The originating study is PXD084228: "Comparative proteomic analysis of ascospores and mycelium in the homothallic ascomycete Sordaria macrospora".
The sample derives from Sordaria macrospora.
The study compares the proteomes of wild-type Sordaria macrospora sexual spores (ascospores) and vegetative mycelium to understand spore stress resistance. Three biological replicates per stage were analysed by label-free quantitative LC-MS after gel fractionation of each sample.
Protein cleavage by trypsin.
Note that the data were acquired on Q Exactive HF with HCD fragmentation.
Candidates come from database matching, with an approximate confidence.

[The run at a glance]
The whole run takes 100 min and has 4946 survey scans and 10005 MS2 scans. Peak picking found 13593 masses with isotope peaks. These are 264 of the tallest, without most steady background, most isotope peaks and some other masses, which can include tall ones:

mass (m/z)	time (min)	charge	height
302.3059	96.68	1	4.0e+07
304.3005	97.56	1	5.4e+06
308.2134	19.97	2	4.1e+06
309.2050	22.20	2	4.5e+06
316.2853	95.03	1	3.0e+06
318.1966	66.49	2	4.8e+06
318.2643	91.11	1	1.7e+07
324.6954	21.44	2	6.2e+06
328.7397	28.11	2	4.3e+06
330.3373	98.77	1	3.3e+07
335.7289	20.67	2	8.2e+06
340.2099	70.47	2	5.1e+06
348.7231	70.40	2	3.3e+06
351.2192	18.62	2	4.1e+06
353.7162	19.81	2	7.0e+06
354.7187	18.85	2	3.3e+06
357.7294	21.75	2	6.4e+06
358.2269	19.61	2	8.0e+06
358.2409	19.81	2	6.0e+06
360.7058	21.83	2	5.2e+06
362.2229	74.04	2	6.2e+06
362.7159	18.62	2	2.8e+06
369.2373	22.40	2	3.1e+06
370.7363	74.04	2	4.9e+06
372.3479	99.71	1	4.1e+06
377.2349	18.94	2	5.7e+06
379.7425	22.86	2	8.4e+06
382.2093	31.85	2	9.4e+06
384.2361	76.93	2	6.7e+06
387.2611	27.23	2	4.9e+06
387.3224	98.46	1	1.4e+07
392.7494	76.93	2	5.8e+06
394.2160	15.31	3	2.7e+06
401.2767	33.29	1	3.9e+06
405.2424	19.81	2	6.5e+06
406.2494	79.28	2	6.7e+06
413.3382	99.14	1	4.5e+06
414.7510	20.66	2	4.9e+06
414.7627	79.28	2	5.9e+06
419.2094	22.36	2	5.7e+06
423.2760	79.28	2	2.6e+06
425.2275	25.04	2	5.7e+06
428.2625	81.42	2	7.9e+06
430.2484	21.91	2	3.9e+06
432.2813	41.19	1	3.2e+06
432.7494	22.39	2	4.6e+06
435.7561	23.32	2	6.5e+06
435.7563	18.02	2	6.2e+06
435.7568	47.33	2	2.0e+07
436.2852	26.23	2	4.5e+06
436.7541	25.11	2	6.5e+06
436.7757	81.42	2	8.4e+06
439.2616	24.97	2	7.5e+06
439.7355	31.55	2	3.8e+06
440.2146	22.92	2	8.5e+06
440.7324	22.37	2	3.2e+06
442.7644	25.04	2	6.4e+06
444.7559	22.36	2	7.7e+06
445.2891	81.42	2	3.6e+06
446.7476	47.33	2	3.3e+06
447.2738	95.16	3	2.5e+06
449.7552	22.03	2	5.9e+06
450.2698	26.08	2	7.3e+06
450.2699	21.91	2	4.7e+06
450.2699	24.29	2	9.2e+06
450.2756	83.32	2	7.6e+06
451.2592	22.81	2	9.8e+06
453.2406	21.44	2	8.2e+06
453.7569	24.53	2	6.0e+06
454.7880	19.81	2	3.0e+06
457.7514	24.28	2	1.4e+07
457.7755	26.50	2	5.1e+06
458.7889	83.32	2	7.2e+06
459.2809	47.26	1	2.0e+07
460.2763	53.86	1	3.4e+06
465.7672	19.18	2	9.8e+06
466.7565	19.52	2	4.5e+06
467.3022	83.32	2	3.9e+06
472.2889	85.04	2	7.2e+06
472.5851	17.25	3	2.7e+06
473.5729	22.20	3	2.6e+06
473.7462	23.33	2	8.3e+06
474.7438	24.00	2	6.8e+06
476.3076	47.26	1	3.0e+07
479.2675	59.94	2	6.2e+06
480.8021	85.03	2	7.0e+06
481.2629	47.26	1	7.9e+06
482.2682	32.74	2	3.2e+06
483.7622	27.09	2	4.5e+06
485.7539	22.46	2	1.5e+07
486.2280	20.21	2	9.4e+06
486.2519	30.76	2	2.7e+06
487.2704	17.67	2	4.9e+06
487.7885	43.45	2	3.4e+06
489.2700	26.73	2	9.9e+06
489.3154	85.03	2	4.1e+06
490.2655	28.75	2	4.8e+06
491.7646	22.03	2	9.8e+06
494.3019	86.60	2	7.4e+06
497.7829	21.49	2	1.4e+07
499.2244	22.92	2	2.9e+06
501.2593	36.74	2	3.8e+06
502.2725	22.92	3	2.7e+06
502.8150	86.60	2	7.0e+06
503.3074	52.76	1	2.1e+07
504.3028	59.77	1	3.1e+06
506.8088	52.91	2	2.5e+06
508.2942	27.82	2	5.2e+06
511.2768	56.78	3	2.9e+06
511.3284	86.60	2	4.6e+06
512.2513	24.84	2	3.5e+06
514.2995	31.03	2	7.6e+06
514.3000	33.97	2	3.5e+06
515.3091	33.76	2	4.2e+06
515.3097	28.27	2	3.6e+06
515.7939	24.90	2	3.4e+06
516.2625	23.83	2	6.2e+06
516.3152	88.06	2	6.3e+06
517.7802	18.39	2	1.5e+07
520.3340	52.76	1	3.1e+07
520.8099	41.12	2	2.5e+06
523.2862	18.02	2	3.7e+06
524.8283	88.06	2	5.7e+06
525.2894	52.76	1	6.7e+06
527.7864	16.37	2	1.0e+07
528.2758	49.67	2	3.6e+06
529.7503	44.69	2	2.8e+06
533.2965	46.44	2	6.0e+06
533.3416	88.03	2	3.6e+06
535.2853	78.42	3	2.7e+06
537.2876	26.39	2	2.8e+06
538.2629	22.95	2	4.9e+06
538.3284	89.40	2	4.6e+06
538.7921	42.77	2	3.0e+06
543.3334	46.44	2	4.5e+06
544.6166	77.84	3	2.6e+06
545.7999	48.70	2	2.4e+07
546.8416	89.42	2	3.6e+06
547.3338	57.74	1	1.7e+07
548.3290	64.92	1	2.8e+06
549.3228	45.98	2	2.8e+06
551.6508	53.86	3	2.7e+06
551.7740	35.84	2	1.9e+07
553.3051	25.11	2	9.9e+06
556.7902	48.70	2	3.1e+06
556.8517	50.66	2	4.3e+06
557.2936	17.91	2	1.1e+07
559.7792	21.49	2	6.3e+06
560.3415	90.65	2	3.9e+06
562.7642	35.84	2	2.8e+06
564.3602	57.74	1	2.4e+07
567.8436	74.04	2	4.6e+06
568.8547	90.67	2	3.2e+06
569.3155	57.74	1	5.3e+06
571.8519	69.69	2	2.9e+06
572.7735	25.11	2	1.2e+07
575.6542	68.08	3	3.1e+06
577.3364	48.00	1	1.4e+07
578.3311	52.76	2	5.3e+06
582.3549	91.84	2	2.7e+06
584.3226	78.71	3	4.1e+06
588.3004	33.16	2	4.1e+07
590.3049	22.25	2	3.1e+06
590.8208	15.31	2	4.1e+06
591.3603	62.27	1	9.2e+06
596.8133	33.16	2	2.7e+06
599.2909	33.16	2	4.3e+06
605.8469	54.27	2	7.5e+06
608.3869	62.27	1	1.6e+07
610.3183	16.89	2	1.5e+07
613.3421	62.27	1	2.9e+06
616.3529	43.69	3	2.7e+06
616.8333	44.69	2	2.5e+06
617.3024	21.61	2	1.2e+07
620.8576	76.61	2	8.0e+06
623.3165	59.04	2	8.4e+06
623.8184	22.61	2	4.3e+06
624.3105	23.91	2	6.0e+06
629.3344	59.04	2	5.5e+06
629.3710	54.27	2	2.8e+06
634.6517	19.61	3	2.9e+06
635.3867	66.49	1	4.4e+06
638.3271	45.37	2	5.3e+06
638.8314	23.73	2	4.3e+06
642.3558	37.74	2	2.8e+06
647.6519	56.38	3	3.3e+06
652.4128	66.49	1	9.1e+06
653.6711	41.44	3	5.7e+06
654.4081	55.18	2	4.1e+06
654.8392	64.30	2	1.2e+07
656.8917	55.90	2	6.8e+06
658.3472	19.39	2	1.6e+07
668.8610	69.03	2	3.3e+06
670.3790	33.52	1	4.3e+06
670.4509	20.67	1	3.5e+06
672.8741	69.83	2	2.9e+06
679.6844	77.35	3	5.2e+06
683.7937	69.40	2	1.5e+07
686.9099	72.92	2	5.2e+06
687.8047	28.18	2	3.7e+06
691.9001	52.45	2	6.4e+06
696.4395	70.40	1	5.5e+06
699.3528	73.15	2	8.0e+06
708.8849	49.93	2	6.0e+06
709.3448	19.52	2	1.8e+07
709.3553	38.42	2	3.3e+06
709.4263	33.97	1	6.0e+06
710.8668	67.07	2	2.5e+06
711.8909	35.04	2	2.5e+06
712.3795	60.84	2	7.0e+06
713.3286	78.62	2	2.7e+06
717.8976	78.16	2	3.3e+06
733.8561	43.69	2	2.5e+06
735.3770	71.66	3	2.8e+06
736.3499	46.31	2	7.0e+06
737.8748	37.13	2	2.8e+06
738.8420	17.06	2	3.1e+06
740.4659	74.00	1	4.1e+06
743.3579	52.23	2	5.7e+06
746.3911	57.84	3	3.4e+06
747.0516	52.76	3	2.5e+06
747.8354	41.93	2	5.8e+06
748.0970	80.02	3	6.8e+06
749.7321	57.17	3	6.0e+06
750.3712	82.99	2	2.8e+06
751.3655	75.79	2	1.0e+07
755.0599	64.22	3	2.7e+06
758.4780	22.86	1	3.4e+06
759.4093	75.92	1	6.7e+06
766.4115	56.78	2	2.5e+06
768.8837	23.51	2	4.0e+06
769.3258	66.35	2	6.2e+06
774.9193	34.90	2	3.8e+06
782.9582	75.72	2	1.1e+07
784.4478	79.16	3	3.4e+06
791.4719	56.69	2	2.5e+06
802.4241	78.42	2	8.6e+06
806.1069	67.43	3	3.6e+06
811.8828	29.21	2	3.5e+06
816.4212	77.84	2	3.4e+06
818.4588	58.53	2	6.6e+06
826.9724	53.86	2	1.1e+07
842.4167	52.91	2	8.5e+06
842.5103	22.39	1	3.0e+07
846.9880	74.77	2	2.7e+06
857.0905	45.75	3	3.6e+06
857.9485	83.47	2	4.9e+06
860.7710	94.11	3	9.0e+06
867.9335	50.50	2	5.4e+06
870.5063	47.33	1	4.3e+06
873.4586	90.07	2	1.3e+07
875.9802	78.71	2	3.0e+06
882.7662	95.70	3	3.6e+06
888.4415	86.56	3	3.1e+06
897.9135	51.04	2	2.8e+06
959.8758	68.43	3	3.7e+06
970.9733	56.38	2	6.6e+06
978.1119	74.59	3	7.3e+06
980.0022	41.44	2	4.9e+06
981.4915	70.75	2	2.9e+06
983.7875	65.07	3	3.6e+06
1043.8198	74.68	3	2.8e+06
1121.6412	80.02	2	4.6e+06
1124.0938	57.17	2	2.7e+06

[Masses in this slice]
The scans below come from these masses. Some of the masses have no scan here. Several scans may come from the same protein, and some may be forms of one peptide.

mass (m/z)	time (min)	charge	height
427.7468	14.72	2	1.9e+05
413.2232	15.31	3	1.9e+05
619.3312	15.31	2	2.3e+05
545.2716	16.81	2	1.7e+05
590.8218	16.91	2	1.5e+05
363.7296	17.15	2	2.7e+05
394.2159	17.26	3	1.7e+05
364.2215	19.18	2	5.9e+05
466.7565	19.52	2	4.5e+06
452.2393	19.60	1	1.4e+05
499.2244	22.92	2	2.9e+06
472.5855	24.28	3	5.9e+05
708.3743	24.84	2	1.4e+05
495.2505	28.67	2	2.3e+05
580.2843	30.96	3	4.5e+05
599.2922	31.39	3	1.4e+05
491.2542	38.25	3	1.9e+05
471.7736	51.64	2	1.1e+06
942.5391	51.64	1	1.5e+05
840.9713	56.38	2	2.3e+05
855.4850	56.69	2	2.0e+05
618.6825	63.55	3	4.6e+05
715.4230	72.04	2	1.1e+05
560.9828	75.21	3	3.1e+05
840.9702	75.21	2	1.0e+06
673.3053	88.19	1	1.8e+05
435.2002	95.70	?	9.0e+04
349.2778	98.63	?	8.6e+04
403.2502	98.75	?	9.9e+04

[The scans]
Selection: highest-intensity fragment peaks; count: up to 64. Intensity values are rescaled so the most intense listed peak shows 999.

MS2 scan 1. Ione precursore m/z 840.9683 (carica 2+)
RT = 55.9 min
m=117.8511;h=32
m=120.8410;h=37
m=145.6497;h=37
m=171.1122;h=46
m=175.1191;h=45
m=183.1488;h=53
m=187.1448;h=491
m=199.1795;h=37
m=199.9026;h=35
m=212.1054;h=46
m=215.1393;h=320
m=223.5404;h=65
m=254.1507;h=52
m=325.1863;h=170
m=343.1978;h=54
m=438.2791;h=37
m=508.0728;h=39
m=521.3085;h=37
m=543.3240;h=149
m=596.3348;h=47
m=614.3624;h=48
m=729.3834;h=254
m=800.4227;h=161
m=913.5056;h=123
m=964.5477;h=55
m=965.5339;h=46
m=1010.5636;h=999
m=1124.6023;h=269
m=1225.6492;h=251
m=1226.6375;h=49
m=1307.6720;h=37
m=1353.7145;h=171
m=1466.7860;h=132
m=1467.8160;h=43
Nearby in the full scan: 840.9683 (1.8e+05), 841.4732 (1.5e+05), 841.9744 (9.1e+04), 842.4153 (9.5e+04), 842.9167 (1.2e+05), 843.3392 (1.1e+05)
Best candidate: TILGATNPLAS(fo)APGTIR [90%]
From: Nucleoside diphosphate kinase (SMACR_04392, A0A8S8ZKY4)
Peak annotations: y1 = 175.1191, y5 = 543.3240, y6 = 614.3624, y7 = 729.3834, y8 = 800.4227, y9 = 913.5056, y10 = 1010.5636, y11 = 1124.6023, y12 = 1225.6492, y14 = 1353.7145, y15 = 1466.7860, b2 = 215.1393, b5-H2O = 438.2791, a2 = 187.1448, internal LG = 171.1122, internal NPL = 325.1863, internal LGAT = 343.1978

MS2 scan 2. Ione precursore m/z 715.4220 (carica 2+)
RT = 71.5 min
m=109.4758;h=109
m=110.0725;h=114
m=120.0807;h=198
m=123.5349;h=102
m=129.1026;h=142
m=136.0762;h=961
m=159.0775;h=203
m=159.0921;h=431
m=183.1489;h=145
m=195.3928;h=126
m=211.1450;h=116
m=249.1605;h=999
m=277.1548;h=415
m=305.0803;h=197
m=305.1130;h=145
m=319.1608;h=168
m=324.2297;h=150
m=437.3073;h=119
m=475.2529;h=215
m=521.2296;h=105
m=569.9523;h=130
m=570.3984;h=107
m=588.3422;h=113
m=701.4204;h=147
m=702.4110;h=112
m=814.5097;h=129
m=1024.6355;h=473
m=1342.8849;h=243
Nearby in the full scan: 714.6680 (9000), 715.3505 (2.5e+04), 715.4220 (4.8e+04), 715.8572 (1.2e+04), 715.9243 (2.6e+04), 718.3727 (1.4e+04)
Best candidate: LYEPILLLGVD(cam)K [75%]
From: 40S ribosomal protein S16 (SMACR_04917, A0A8S8ZN42), if the peptide is right
Peak annotations: y2 = 319.1608, y4 = 475.2529, y5 = 588.3422, y6 = 701.4204, y7 = 814.5097, y9 = 1024.6355, b2 = 277.1548, y1-H2O = 129.1026, a2 = 249.1605, internal PI-CO = 183.1489, internal PI = 211.1450, internal PIL = 324.2297, immonium Y = 136.0762

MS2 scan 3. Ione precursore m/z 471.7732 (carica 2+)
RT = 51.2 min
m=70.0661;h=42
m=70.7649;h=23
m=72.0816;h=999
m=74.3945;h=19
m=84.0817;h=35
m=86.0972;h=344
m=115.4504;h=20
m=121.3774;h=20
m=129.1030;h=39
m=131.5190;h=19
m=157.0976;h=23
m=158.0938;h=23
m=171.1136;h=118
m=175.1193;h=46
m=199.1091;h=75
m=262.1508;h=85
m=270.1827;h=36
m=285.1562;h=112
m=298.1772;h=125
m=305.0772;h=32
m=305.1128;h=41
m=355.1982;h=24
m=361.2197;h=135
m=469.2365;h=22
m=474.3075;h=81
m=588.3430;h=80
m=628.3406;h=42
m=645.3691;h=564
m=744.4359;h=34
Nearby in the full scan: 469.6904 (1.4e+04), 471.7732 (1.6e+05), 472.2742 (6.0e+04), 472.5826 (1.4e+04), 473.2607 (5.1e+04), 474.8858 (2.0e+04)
Best candidate: (fo)-GLVGNIVSR [90%]
From: Nucleoside diphosphate kinase (SMACR_04392, A0A8S8ZKY4)
Peak annotations: y1 = 175.1193, y2 = 262.1508, y3 = 361.2197, y4 = 474.3075, y5 = 588.3430, y6 = 645.3691, y7 = 744.4359, b2 = 199.1091, b3 = 298.1772, b4 = 355.1982, b5 = 469.2365, y1-NH3 = 158.0938, y6-NH3 = 628.3406, a2 = 171.1136, a3 = 270.1827, internal VG-CO = 129.1030, internal VG = 157.0976, internal GNI = 285.1562, immonium V = 72.0816, immonium L/I = 86.0972

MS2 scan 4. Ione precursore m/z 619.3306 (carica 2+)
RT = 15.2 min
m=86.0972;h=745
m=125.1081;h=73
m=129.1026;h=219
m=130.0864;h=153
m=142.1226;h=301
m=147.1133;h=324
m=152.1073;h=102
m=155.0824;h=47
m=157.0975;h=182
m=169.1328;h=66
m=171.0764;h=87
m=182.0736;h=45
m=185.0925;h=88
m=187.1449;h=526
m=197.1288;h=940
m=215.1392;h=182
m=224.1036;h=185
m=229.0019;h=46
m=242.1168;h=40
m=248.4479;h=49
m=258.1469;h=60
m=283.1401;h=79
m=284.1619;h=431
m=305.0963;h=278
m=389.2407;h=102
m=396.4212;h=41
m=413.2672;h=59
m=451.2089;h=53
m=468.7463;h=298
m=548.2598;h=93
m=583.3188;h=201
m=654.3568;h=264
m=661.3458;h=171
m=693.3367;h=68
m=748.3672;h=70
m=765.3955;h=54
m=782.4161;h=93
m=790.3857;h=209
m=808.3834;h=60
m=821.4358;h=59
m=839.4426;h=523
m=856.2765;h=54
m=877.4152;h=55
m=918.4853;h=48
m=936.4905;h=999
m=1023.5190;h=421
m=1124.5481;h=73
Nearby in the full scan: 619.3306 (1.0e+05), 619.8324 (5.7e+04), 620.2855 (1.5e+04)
Best candidate: LTSPGQAH(cam)LEK [75%]
From: Nucleoside diphosphate kinase (SMACR_04392, A0A8S8ZKY4), if the peptide is right
Peak annotations: y1 = 147.1133, y3 = 389.2407, y4 = 583.3188, y5 = 654.3568, y6 = 782.4161, y7 = 839.4426, y8 = 936.4905, y8++ = 468.7463, y9 = 1023.5190, b2 = 215.1392, y1-H2O = 129.1026, y1-NH3 = 130.0864, y2-H2O = 258.1469, y6-NH3 = 765.3955, y7-H2O = 821.4358, y8-H2O = 918.4853, b2-H2O = 197.1288, b3-H2O = 284.1619, a2 = 187.1449, internal PG = 155.0824, internal SP-CO = 157.0975, internal SP = 185.0925, internal PGQ = 283.1401, internal PGQAH(cam) = 548.2598, internal PGQAH(cam)L = 661.3458, immonium L/I = 86.0972

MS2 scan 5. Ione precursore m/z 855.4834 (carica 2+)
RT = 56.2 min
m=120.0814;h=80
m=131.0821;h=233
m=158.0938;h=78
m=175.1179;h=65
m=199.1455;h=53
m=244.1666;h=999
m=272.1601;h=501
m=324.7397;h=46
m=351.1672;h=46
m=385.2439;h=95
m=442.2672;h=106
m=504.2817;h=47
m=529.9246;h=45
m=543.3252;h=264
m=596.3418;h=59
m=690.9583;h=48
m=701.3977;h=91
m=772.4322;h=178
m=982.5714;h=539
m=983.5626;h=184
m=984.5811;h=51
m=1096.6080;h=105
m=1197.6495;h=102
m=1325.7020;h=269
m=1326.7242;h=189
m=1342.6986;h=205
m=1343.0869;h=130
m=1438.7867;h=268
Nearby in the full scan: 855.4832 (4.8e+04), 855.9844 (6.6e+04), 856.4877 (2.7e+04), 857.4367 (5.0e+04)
Best candidate: (cam)-TILGATNPLASAPGTIR [65%]
From: Nucleoside diphosphate kinase (SMACR_04392, A0A8S8ZKY4), if the peptide is right
Peak annotations: y1 = 175.1179, y5 = 543.3252, y7 = 701.3977, y8 = 772.4322, y10 = 982.5714, y12 = 1197.6495, y14 = 1325.7020, y15 = 1438.7867, b2 = 272.1601, b3 = 385.2439, b4 = 442.2672, b11 = 1096.6080, y1-NH3 = 158.0938, b6-H2O = 596.3418, a1 = 131.0821, a2 = 244.1666

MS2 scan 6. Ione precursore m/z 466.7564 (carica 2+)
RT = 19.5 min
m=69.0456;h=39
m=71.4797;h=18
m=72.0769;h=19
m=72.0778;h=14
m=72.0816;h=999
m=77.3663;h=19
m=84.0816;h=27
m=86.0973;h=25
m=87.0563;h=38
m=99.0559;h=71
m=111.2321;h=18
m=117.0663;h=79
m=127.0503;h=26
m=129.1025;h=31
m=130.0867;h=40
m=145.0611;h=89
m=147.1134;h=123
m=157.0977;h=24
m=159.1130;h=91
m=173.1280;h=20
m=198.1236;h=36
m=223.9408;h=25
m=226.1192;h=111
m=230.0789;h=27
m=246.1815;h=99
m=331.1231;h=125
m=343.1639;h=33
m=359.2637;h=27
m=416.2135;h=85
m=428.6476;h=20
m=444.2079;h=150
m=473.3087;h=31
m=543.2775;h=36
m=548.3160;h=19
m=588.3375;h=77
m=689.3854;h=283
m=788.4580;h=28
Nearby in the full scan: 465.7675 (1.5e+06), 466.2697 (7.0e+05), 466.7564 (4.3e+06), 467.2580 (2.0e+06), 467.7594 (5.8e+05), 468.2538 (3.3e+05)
Best candidate: GSVTDNLVK [99%]
From: Superoxide dismutase [Cu-Zn] (SMACR_05035, A0A8S9A5J0)
Peak annotations: y1 = 147.1134, y2 = 246.1815, y3 = 359.2637, y4 = 473.3087, y5 = 588.3375, y6 = 689.3854, y7 = 788.4580, b2 = 145.0611, y1-H2O = 129.1025, y1-NH3 = 130.0867, b2-H2O = 127.0503, b3-H2O = 226.1192, a2 = 117.0663, internal DN = 230.0789, internal TDN = 331.1231, internal DNL = 343.1639, internal TDNL = 444.2079, immonium V = 72.0816, immonium K-NH3 = 84.0816, immonium L/I = 86.0973, immonium N = 87.0563

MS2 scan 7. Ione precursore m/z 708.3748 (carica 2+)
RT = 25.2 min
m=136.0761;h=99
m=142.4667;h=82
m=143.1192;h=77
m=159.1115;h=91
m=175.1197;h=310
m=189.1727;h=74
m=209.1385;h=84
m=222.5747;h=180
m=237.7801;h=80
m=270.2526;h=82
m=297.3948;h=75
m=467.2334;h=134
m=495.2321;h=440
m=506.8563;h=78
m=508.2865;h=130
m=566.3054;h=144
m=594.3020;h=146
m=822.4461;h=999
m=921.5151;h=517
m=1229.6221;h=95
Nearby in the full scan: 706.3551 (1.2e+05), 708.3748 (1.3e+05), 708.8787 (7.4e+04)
Best candidate: VSGGGHVSQVYAVR [90%]
From: 40S ribosomal protein S16 (SMACR_04917, A0A8S8ZN42)
Peak annotations: y1 = 175.1197, y4 = 508.2865, y7 = 822.4461, y8 = 921.5151, y12 = 1229.6221, b6 = 495.2321, b7 = 594.3020, a2 = 159.1115, a6 = 467.2334, a7 = 566.3054, immonium Y = 136.0761

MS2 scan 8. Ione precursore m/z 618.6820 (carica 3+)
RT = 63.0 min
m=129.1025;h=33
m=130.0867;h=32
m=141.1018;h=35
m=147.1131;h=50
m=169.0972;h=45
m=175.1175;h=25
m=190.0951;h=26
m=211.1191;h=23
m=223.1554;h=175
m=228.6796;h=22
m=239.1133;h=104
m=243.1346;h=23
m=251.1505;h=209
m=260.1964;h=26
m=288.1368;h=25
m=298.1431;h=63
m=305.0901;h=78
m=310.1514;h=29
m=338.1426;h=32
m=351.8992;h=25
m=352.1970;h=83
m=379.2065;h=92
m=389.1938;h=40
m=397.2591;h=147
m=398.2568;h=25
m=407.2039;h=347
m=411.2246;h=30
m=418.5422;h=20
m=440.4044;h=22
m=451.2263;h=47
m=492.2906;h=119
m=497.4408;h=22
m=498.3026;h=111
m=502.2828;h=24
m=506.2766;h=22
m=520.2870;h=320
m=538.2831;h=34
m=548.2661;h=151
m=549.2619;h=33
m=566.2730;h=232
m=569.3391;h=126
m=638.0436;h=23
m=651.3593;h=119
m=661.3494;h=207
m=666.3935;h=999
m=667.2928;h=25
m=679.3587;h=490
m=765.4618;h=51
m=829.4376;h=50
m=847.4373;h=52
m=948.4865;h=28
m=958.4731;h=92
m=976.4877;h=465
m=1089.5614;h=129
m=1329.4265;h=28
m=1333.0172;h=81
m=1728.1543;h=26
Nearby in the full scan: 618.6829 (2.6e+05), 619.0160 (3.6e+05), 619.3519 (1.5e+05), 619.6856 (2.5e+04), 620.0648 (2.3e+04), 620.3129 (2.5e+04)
Best candidate: EWLHLPAEIVPATHIK [99%]
From: Plectin/eS10 N-terminal domain-containing protein (SMACR_06733, A0A8S8ZTD6)
Peak annotations: y1 = 147.1131, y2 = 260.1964, y3 = 397.2591, y4 = 498.3026, y5 = 569.3391, y6 = 666.3935, y7 = 765.4618, b4 = 566.2730, b5 = 679.3587, b7 = 847.4373, b8 = 976.4877, b9 = 1089.5614, y1-H2O = 129.1025, y1-NH3 = 130.0867, b4-H2O = 548.2661, b5-H2O = 661.3494, b7-H2O = 829.4376, b8-H2O = 958.4731, a2 = 288.1368, a5 = 651.3593, internal PA-CO = 141.1018, internal PA = 169.0972, internal TH-CO = 211.1191, internal LH-CO = 223.1554, internal TH = 239.1133, internal EI = 243.1346, internal LH = 251.1505, internal ATH = 310.1514, internal THI = 352.1970, internal PATH = 407.2039, internal LPAE = 411.2246, internal PATHI = 520.2870

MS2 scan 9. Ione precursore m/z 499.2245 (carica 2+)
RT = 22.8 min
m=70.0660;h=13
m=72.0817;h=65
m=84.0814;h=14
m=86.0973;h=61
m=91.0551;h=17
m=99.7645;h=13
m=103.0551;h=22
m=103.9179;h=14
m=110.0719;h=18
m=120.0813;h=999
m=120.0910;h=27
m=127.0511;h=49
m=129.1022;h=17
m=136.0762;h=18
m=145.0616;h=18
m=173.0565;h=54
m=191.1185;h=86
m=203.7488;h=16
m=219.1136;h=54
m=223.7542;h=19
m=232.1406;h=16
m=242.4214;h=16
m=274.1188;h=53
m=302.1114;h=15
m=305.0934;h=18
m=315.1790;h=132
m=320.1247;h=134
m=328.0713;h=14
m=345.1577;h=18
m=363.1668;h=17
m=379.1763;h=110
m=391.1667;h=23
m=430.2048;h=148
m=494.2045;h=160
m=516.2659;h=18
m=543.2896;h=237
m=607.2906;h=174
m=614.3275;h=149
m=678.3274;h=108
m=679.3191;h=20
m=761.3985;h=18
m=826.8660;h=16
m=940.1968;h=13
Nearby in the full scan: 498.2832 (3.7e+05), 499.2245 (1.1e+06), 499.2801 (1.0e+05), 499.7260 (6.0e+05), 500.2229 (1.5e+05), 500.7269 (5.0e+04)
Best candidate: GDFALDM(ox)GR [99%]
From: Nucleoside diphosphate kinase (SMACR_04392, A0A8S8ZKY4)
Peak annotations: y2 = 232.1406, y3 = 379.1763, y4 = 494.2045, y5 = 607.2906, y6 = 678.3274, b2 = 173.0565, b3 = 320.1247, b4 = 391.1667, y3-CH4SO = 315.1790, y4-CH4SO = 430.2048, y5-CH4SO = 543.2896, y6-CH4SO = 614.3275, y7-CH4SO = 761.3985, b3-H2O = 302.1114, a2 = 145.0616, a4 = 363.1668, internal FA-CO = 191.1185, internal FA = 219.1136, immonium L/I = 86.0973, immonium F = 120.0813

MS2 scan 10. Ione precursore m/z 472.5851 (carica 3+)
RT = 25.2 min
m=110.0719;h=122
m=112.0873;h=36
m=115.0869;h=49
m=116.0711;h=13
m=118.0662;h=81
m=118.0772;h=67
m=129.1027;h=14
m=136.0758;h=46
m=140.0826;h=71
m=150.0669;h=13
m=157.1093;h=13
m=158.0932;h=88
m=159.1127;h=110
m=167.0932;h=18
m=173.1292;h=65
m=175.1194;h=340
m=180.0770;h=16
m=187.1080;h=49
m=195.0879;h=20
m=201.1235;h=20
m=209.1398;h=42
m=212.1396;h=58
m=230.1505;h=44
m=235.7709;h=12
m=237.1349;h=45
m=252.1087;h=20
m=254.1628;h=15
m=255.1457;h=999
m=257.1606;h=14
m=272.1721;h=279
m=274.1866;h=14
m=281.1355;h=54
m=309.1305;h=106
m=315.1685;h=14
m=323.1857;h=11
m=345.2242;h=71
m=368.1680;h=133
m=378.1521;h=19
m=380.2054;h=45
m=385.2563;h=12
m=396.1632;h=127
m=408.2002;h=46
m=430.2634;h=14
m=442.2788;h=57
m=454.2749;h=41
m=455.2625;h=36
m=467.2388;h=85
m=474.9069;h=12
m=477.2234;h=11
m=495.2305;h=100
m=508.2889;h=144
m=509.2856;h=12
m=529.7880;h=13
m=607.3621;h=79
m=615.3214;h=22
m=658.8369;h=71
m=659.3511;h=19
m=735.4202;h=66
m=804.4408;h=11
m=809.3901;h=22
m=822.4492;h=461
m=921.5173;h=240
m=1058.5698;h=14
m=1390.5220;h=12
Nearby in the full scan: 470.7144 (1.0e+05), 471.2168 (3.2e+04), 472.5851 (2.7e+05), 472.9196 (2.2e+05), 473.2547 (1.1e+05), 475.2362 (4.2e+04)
Same neutral mass as scan 7, at another charge and at about the same time. The peaks in common include scan 7's b6, y1, y4, y7 and y8.
Best candidate: VSGGGHVSQVYAVR [99%]
From: 40S ribosomal protein S16 (SMACR_04917, A0A8S8ZN42)
Peak annotations: y1 = 175.1194, y2 = 274.1866, y3 = 345.2242, y4 = 508.2889, y5 = 607.3621, y6 = 735.4202, y7 = 822.4492, y8 = 921.5173, y9 = 1058.5698, y9++ = 529.7880, y12++ = 615.3214, y13++ = 658.8369, b2 = 187.1080, b6 = 495.2305, b9 = 809.3901, y1-H2O = 157.1093, y1-NH3 = 158.0932, y2-NH3 = 257.1606, y7-H2O = 804.4408, b6-H2O = 477.2234, a2 = 159.1127, a6 = 467.2388, internal GH-CO = 167.0932, internal GH = 195.0879, internal HV-CO = 209.1398, internal HV = 237.1349, internal GGH = 252.1087, internal GGGH = 309.1305, internal VSQ = 315.1685, immonium H = 110.0719, immonium R-NH3 = 112.0873, immonium Y = 136.0758

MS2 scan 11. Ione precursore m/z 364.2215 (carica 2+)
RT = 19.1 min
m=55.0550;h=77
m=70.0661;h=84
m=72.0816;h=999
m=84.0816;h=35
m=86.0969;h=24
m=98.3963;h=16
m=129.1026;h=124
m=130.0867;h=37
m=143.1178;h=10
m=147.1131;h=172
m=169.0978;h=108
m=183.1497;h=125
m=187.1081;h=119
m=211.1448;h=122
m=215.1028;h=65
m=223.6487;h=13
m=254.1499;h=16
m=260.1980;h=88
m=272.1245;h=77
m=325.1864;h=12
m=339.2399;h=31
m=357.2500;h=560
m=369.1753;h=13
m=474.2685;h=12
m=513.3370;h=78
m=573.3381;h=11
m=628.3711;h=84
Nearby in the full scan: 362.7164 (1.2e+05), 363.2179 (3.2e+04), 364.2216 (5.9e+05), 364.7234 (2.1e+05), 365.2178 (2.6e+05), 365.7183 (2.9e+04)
Best candidate: VN(deam)GVPLK [99%]
From: 40S ribosomal protein S16 (SMACR_04917, A0A8S8ZN42)
Peak annotations: y1 = 147.1131, y2 = 260.1980, y3 = 357.2500, y5 = 513.3370, y6 = 628.3711, b2 = 215.1028, b3 = 272.1245, y1-H2O = 129.1026, y1-NH3 = 130.0867, y3-H2O = 339.2399, a2 = 187.1081, internal PL-CO = 183.1497, internal PL = 211.1448, internal GVP = 254.1499, internal N(deam)GVP = 369.1753, immonium P = 70.0661, immonium V = 72.0816, immonium K-NH3 = 84.0816, immonium L/I = 86.0969

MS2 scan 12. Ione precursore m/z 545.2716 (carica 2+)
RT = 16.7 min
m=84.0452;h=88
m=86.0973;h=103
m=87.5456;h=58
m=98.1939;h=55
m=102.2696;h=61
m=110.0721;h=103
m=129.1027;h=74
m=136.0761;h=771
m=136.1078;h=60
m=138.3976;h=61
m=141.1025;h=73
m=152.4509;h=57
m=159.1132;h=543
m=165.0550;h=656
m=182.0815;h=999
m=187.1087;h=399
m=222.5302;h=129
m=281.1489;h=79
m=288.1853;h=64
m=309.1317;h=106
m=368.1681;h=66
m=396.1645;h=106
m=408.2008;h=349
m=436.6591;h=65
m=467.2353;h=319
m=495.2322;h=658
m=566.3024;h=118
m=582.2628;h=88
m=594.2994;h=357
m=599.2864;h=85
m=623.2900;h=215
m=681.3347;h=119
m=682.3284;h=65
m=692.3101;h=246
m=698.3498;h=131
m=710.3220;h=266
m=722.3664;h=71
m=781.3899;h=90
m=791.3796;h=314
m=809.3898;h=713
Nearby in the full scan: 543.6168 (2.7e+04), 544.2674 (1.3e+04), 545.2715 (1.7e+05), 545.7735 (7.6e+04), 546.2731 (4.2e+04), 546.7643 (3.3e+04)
Relative to scan 10, this peptide measures about 326.20 Da lighter. Recurring here: that scan's b2, b6 and b9. Shifted by that mass: that scan's y4 to 182.0815 (y1 here), y5 to 281.1489 (y2 here).
Best candidate: VSGGGHVSQVY [99%]
From: 40S ribosomal protein S16 (SMACR_04917, A0A8S8ZN42)
Peak annotations: y1 = 182.0815, y2 = 281.1489, b2 = 187.1087, b6 = 495.2322, b7 = 594.2994, b8 = 681.3347, b9 = 809.3898, b9-H2O = 791.3796, a2 = 159.1132, a6 = 467.2353, a7 = 566.3024, internal GGGH = 309.1317, immonium Q-NH3 = 84.0452, immonium H = 110.0721, immonium Y = 136.0761

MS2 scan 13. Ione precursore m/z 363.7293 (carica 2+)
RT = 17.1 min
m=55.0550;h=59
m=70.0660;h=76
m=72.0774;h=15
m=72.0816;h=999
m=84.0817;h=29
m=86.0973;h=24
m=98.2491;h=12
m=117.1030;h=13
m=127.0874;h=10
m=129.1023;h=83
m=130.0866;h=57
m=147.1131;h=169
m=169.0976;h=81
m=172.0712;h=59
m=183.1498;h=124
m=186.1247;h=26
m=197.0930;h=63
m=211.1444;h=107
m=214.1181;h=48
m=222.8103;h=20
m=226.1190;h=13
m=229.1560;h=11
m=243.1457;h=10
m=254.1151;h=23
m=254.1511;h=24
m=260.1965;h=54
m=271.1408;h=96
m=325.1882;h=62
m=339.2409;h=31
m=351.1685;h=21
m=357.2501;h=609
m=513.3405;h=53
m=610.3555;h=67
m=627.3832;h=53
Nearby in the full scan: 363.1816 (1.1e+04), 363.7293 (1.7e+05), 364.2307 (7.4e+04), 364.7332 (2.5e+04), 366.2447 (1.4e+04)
Relative to scan 11, this peptide measures about 0.98 Da lighter. Recurring here: scan 11's y1, y2, y3 and y5. Moved by the same mass: that scan's b2 to 214.1181, b3 to 271.1408, y6 to 627.3832.
Best candidate: VNGVPLK [99%]
From: 40S ribosomal protein S16 (SMACR_04917, A0A8S8ZN42)
Peak annotations: y1 = 147.1131, y2 = 260.1965, y3 = 357.2501, y5 = 513.3405, y6 = 627.3832, b2 = 214.1181, b3 = 271.1408, y1-H2O = 129.1023, y1-NH3 = 130.0866, y3-H2O = 339.2409, y6-NH3 = 610.3555, b2-NH3 = 197.0930, b3-NH3 = 254.1151, a2 = 186.1247, a3 = 243.1457, internal NG = 172.0712, internal PL-CO = 183.1498, internal PL = 211.1444, internal GVP = 254.1511, immonium P = 70.0660, immonium V = 72.0816, immonium K-NH3 = 84.0817, immonium L/I = 86.0973

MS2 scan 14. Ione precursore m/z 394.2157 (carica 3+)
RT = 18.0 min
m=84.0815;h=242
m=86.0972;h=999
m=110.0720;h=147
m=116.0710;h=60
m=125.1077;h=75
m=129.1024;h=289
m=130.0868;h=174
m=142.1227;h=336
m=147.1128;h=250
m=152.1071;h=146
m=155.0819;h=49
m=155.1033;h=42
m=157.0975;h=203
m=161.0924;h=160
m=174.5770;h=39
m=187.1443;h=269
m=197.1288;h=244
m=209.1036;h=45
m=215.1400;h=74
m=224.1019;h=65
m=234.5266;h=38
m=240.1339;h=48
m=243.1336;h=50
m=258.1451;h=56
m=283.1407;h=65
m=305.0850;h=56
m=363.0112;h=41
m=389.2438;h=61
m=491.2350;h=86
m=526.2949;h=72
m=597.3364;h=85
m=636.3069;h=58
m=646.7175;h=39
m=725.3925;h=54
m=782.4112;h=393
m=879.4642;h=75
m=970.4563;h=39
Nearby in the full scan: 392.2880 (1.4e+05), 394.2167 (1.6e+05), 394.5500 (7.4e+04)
Best candidate: LTSPGQAHLEK [99%]
From: Nucleoside diphosphate kinase (SMACR_04392, A0A8S8ZKY4)
Peak annotations: y1 = 147.1128, y3 = 389.2438, y4 = 526.2949, y5 = 597.3364, y6 = 725.3925, y7 = 782.4112, y8 = 879.4642, b2 = 215.1400, y1-H2O = 129.1024, y1-NH3 = 130.0868, y2-H2O = 258.1451, b2-H2O = 197.1288, a2 = 187.1443, internal PG = 155.0819, internal AH = 209.1036, internal LE = 243.1336, internal PGQ = 283.1407, internal PGQAH = 491.2350, immonium K-NH3 = 84.0815, immonium L/I = 86.0972, immonium H = 110.0720

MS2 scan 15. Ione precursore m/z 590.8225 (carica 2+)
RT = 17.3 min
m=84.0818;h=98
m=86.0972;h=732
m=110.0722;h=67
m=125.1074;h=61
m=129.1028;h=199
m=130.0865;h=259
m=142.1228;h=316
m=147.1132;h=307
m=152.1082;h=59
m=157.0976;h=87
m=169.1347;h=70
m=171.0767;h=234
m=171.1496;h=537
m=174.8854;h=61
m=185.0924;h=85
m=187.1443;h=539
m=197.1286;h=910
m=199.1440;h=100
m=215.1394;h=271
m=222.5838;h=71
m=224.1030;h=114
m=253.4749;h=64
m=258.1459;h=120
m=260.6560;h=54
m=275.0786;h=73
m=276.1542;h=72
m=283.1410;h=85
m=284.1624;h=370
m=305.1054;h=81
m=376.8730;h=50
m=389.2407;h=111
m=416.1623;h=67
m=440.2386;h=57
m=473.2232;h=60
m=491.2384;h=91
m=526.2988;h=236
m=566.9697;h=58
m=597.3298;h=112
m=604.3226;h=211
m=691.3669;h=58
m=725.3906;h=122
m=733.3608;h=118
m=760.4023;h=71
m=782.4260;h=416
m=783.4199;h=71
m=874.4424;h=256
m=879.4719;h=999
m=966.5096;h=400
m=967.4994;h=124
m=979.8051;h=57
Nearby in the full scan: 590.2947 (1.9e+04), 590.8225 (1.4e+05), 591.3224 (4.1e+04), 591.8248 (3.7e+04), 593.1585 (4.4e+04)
Same neutral mass as scan 14, in a different charge state. The peaks in common include scan 14's b2, y1, y3, y4, y5, y6, y7 and y8.
Best candidate: LTSPGQAHLEK [99%]
From: Nucleoside diphosphate kinase (SMACR_04392, A0A8S8ZKY4)
Peak annotations: y1 = 147.1132, y2 = 276.1542, y3 = 389.2407, y4 = 526.2988, y5 = 597.3298, y6 = 725.3906, y7 = 782.4260, y8 = 879.4719, y8++ = 440.2386, y9 = 966.5096, b2 = 215.1394, y1-H2O = 129.1028, y1-NH3 = 130.0865, y2-H2O = 258.1459, b2-H2O = 197.1286, b3-H2O = 284.1624, a2 = 187.1443, internal SP-CO = 157.0976, internal SP = 185.0924, internal PGQ = 283.1410, internal PGQAH = 491.2384, internal PGQAHL = 604.3226, immonium K-NH3 = 84.0818, immonium L/I = 86.0972, immonium H = 110.0722

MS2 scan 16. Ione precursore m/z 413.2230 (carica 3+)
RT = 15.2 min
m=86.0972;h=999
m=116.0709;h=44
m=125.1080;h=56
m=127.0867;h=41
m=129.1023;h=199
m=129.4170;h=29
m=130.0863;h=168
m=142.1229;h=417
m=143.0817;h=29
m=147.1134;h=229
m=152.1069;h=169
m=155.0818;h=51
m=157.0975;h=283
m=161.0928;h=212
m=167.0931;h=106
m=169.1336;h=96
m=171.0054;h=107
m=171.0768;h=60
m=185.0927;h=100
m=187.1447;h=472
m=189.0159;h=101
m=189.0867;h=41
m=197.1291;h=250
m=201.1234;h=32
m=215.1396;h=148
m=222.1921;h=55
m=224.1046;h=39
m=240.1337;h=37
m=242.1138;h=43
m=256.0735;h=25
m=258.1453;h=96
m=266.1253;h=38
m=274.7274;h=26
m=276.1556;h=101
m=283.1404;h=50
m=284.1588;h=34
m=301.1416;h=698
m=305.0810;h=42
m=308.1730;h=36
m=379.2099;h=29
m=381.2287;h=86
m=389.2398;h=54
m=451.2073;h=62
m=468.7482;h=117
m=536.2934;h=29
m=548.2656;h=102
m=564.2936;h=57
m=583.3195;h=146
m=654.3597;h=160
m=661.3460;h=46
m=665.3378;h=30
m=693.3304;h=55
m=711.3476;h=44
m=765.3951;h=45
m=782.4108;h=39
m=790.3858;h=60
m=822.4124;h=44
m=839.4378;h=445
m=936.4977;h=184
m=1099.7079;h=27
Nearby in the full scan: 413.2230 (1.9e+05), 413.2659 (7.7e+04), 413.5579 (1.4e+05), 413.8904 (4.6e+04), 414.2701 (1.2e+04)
Against scan 15, the neutral mass is about 57.02 Da heavier. Shared peaks include scan 15's b2, y1, y2 and y3. Shifted by that mass: scan 15's y4 to 583.3195, y5 to 654.3597, y6 to 782.4108, y7 to 839.4378, y8 to 936.4977.
Best candidate: LTSPGQAH(cam)LEK [75%]
From: Nucleoside diphosphate kinase (SMACR_04392, A0A8S8ZKY4), if the peptide is right
Peak annotations: y1 = 147.1134, y2 = 276.1556, y3 = 389.2398, y4 = 583.3195, y5 = 654.3597, y6 = 782.4108, y7 = 839.4378, y8 = 936.4977, y8++ = 468.7482, b2 = 215.1396, y1-H2O = 129.1023, y1-NH3 = 130.0863, y2-H2O = 258.1453, y6-NH3 = 765.3951, y7-NH3 = 822.4124, b2-H2O = 197.1291, b3-H2O = 284.1588, a2 = 187.1447, internal PG-CO = 127.0867, internal PG = 155.0818, internal SP-CO = 157.0975, internal TS-CO = 161.0928, internal TS-H2O = 171.0768, internal SP = 185.0927, internal TS = 189.0867, internal SPG-H2O = 224.1046, internal SPG = 242.1138, internal AH(cam) = 266.1253, internal PGQ = 283.1404, internal H(cam)L = 308.1730, internal AH(cam)L = 379.2099, internal GQAH(cam) = 451.2073, internal PGQAH(cam)L = 661.3460, immonium L/I = 86.0972

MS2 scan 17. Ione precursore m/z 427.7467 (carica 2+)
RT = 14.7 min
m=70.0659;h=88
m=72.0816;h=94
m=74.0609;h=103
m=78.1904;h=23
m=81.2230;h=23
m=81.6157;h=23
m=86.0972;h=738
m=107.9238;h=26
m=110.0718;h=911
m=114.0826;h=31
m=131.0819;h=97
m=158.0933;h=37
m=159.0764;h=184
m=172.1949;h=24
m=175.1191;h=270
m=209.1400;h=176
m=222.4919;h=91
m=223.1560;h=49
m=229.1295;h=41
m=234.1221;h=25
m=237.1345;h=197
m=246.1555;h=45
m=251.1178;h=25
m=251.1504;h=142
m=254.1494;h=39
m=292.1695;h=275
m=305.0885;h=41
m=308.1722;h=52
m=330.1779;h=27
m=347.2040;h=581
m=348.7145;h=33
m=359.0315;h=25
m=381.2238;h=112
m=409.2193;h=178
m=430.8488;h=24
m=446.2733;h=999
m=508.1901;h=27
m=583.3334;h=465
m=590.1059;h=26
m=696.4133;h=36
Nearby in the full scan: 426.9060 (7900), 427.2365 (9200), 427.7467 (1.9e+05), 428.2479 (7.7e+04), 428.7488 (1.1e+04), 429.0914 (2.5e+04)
Best candidate: TGLHVTAR [99%]
From: Uncharacterized protein (SMACR_00711, A0A8S8ZSX0)
Peak annotations: y1 = 175.1191, y2 = 246.1555, y3 = 347.2040, y4 = 446.2733, y5 = 583.3334, y5++ = 292.1695, y6 = 696.4133, y6++ = 348.7145, b2 = 159.0764, b4 = 409.2193, y1-NH3 = 158.0933, y2-NH3 = 229.1295, y3-NH3 = 330.1779, b3-H2O = 254.1494, a1 = 74.0609, a2 = 131.0819, a4 = 381.2238, internal HV-CO = 209.1400, internal LH-CO = 223.1560, internal HV = 237.1345, internal LH = 251.1504, internal GLH = 308.1722, immonium V = 72.0816, immonium L/I = 86.0972, immonium H = 110.0718

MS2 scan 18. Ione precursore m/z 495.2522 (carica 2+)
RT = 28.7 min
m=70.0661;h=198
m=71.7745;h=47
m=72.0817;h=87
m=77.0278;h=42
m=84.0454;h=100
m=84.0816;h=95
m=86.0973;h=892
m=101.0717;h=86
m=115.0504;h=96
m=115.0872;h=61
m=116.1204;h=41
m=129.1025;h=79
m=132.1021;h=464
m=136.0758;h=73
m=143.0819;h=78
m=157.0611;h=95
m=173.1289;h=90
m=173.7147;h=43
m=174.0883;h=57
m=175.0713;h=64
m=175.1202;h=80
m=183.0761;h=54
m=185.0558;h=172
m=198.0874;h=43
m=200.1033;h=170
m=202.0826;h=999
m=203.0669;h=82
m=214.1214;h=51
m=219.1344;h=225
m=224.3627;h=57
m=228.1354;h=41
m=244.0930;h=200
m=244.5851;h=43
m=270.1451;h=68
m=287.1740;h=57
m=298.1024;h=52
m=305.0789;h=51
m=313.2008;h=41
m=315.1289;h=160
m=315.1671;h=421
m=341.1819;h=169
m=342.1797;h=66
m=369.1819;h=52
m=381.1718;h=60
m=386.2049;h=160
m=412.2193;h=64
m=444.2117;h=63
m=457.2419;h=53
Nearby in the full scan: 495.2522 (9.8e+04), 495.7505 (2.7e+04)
Best candidate: SNLAAAQDSI [99%]
From: Stress-response A/B barrel domain-containing protein (SMACR_02890, A0A8S8ZNL7)
Peak annotations: y1 = 132.1021, y2 = 219.1344, b2 = 202.0826, b3 = 315.1671, b4 = 386.2049, b5 = 457.2419, y4-H2O = 444.2117, b2-NH3 = 185.0558, b4-NH3 = 369.1819, a2 = 174.0883, a3 = 287.1740, internal AA-CO = 115.0872, internal AA = 143.0819, internal DS-CO = 175.0713, internal AQ = 200.1033, internal DS = 203.0669, internal AAA = 214.1214, internal NL = 228.1354, internal QD = 244.0930, internal AQD = 315.1289, internal AAAQ = 342.1797, immonium Q-NH3 = 84.0454, immonium L/I = 86.0973, immonium Q = 101.0717

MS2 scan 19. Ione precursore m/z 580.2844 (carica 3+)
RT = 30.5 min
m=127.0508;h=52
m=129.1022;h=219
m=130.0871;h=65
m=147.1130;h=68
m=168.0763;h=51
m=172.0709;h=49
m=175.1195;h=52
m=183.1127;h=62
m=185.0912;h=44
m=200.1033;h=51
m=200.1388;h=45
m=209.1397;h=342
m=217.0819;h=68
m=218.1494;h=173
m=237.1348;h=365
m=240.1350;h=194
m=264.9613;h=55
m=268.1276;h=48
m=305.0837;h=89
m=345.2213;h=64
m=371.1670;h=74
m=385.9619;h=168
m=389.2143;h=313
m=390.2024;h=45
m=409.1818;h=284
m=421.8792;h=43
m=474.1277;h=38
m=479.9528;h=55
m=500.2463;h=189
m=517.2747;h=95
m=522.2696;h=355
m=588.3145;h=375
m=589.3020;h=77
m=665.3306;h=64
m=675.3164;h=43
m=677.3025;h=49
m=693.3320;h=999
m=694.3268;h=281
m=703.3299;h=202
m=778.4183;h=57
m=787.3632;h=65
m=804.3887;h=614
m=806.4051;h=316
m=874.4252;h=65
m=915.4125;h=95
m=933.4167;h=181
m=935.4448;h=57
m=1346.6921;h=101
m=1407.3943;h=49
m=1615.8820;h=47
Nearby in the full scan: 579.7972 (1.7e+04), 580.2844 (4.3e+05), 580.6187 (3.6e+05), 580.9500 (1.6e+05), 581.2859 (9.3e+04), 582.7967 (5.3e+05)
Best candidate: HVGDLGNLETDAQGNAK [99%]
From: Superoxide dismutase [Cu-Zn] (SMACR_05035, A0A8S9A5J0)
Peak annotations: y1 = 147.1130, y2 = 218.1494, y4 = 389.2143, y5 = 517.2747, y6 = 588.3145, y7 = 703.3299, y8 = 804.3887, y9 = 933.4167, b2 = 237.1348, b4 = 409.1818, b5 = 522.2696, b7 = 693.3320, b8 = 806.4051, b9 = 935.4448, y1-H2O = 129.1022, y1-NH3 = 130.0871, y2-H2O = 200.1388, y5-NH3 = 500.2463, y8-NH3 = 787.3632, y9-H2O = 915.4125, b7-H2O = 675.3164, a2 = 209.1397, a8 = 778.4183, internal GN = 172.0709, internal AQ = 200.1033, internal TD = 217.0819, internal AQGN = 371.1670

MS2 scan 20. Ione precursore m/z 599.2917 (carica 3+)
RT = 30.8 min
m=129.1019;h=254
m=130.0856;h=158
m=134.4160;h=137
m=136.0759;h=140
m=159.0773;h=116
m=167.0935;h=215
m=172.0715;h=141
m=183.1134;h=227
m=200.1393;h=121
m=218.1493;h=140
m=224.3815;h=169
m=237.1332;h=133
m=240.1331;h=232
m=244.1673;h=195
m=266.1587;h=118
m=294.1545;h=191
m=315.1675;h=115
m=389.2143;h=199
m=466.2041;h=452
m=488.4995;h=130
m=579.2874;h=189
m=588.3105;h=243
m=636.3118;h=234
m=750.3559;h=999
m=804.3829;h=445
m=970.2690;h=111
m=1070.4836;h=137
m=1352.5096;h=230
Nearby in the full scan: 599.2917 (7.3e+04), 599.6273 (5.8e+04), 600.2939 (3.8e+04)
Best candidate: HVGD(cam)LGNLETDAQGNAK [30%]; H(cam)VGDLGNLETDAQGNAK [25%]; (cam)-HVGDLGNLETDAQGNAK [20%]
Localization is not certain.
From: Superoxide dismutase [Cu-Zn] (SMACR_05035, A0A8S9A5J0), if the peptide is right
Peak annotations for the first candidate: y2 = 218.1493, y4 = 389.2143, y6 = 588.3105, y8 = 804.3829, b2 = 237.1332, b3 = 294.1545, b4 = 466.2041, b5 = 579.2874, b6 = 636.3118, b7 = 750.3559, y1-H2O = 129.1019, y1-NH3 = 130.0856, y2-H2O = 200.1393, y3-NH3 = 315.1675, a3 = 266.1587, internal GN = 172.0715

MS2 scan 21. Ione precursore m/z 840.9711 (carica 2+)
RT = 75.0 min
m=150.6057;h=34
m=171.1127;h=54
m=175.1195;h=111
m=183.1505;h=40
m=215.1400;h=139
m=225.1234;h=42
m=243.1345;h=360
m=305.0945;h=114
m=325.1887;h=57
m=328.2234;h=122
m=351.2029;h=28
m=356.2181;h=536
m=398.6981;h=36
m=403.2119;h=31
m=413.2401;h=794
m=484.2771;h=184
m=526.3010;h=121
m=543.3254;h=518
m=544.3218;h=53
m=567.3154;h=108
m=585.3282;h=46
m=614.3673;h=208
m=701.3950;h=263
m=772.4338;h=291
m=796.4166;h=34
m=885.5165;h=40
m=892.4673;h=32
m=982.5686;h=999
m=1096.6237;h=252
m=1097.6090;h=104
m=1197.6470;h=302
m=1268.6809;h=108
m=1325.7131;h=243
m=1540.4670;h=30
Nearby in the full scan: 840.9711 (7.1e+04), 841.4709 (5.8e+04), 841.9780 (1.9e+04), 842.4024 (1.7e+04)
Same precursor as scan 1, but 19 min later. A modification may sit on another residue here, which would move the fragments between the two sites. Recurring here: scan 1's y1, y5 and y6.
Best candidate: (fo)-TILGATNPLASAPGTIR [90%]
From: Nucleoside diphosphate kinase (SMACR_04392, A0A8S8ZKY4)
Peak annotations: y1 = 175.1195, y5 = 543.3254, y6 = 614.3673, y7 = 701.3950, y8 = 772.4338, y9 = 885.5165, y10 = 982.5686, y11 = 1096.6237, y12 = 1197.6470, y14 = 1325.7131, b2 = 243.1345, b3 = 356.2181, b4 = 413.2401, b5 = 484.2771, b6 = 585.3282, b8 = 796.4166, y5-NH3 = 526.3010, b2-H2O = 225.1234, b6-H2O = 567.3154, a2 = 215.1400, a3 = 328.2234, internal LG = 171.1127, internal NPL = 325.1887

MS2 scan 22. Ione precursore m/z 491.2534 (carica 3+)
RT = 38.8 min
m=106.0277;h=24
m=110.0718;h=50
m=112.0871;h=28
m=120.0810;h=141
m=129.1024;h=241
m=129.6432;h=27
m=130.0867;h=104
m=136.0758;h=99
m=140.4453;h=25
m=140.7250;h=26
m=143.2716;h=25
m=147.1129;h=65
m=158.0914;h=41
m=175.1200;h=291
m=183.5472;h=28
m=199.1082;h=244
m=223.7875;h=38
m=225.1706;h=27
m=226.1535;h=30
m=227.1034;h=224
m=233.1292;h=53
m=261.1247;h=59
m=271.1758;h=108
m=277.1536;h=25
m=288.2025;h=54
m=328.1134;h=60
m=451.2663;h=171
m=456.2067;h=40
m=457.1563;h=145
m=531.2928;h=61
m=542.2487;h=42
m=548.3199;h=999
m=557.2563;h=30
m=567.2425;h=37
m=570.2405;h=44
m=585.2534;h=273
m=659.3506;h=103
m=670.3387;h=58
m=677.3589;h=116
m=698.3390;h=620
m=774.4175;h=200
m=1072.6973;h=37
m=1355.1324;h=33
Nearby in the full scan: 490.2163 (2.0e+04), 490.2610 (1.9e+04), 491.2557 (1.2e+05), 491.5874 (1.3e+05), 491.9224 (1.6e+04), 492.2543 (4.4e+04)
Best candidate: KPDDELPEPYLR [99%]
From: Uncharacterized protein (SMACR_00711, A0A8S8ZSX0)
Peak annotations: y1 = 175.1200, y2 = 288.2025, y3 = 451.2663, y4 = 548.3199, y5 = 677.3589, y6 = 774.4175, b2 = 226.1535, b4 = 456.2067, b5 = 585.2534, b6 = 698.3390, y1-NH3 = 158.0914, y2-NH3 = 271.1758, y4-NH3 = 531.2928, y5-H2O = 659.3506, b5-H2O = 567.2425, a5 = 557.2563, a6 = 670.3387, internal PE-CO = 199.1082, internal PE = 227.1034, internal PY-CO = 233.1292, internal PY = 261.1247, internal YL = 277.1536, internal PDD = 328.1134, internal PDDE = 457.1563, internal PDDEL = 570.2405, immonium R-NH3 = 112.0871, immonium Y = 136.0758

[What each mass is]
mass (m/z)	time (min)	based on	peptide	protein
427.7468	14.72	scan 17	TGLHVTAR	Uncharacterized protein (A0A8S8ZSX0)
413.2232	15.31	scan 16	LTSPGQAH(cam)LEK (uncertain)	Nucleoside diphosphate kinase (A0A8S8ZKY4), if the peptide is right
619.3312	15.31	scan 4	LTSPGQAH(cam)LEK (uncertain)	Nucleoside diphosphate kinase (A0A8S8ZKY4), if the peptide is right
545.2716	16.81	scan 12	VSGGGHVSQVY	40S ribosomal protein S16 (A0A8S8ZN42)
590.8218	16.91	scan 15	LTSPGQAHLEK	Nucleoside diphosphate kinase (A0A8S8ZKY4)
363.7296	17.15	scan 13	VNGVPLK	40S ribosomal protein S16 (A0A8S8ZN42)
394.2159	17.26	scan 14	LTSPGQAHLEK	Nucleoside diphosphate kinase (A0A8S8ZKY4)
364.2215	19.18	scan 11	VN(deam)GVPLK	40S ribosomal protein S16 (A0A8S8ZN42)
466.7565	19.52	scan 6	GSVTDNLVK	Superoxide dismutase [Cu-Zn] (A0A8S9A5J0)
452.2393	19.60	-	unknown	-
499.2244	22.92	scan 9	GDFALDM(ox)GR	Nucleoside diphosphate kinase (A0A8S8ZKY4)
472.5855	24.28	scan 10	VSGGGHVSQVYAVR	40S ribosomal protein S16 (A0A8S8ZN42)
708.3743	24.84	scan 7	VSGGGHVSQVYAVR	40S ribosomal protein S16 (A0A8S8ZN42)
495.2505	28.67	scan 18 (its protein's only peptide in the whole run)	SNLAAAQDSI	Stress-response A/B barrel domain-containing protein (A0A8S8ZNL7) (rests on one peptide)
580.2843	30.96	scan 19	HVGDLGNLETDAQGNAK	Superoxide dismutase [Cu-Zn] (A0A8S9A5J0)
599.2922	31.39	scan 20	HVGD(cam)LGNLETDAQGNAK (only a guess)	Superoxide dismutase [Cu-Zn] (A0A8S9A5J0), if the peptide is right
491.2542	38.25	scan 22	KPDDELPEPYLR	Uncharacterized protein (A0A8S8ZSX0)
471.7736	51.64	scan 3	(fo)-GLVGNIVSR	Nucleoside diphosphate kinase (A0A8S8ZKY4)
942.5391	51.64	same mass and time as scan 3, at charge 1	(fo)-GLVGNIVSR	Nucleoside diphosphate kinase (A0A8S8ZKY4)
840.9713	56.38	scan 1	TILGATNPLAS(fo)APGTIR	Nucleoside diphosphate kinase (A0A8S8ZKY4)
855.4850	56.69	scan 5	(cam)-TILGATNPLASAPGTIR (uncertain)	Nucleoside diphosphate kinase (A0A8S8ZKY4), if the peptide is right
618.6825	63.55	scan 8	EWLHLPAEIVPATHIK	Plectin/eS10 N-terminal domain-containing protein (A0A8S8ZTD6)
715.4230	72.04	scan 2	LYEPILLLGVD(cam)K (uncertain)	40S ribosomal protein S16 (A0A8S8ZN42), if the peptide is right
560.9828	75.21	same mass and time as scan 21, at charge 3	(fo)-TILGATNPLASAPGTIR	Nucleoside diphosphate kinase (A0A8S8ZKY4)
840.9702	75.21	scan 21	(fo)-TILGATNPLASAPGTIR	Nucleoside diphosphate kinase (A0A8S8ZKY4)
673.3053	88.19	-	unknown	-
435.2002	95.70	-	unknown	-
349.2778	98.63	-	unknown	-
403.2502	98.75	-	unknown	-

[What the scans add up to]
- Scans 1, 3, 9, 14, 15 and 21: 4 peptides of Nucleoside diphosphate kinase (SMACR_04392, A0A8S8ZKY4). These scans cover residues 145-153, 166-176 and 215-240 of its 278 residues. Scans 4, 5 and 16 may belong here too.
- Scans 6 and 19: 2 peptides of Superoxide dismutase [Cu-Zn] (SMACR_05035, A0A8S9A5J0). These scans cover residues 81-106 of its 154 residues. Scan 20 may belong here too.
- Scans 7, 10, 11, 12 and 13: 3 peptides of 40S ribosomal protein S16 (SMACR_04917, A0A8S8ZN42). These scans cover residues 30-36 and 68-81 of its 98 residues. Scan 2 may belong here too.
- Scans 17 and 22: 2 peptides of Uncharacterized protein (SMACR_00711, A0A8S8ZSX0). These scans cover residues 97-104 and 125-136 of its 181 residues.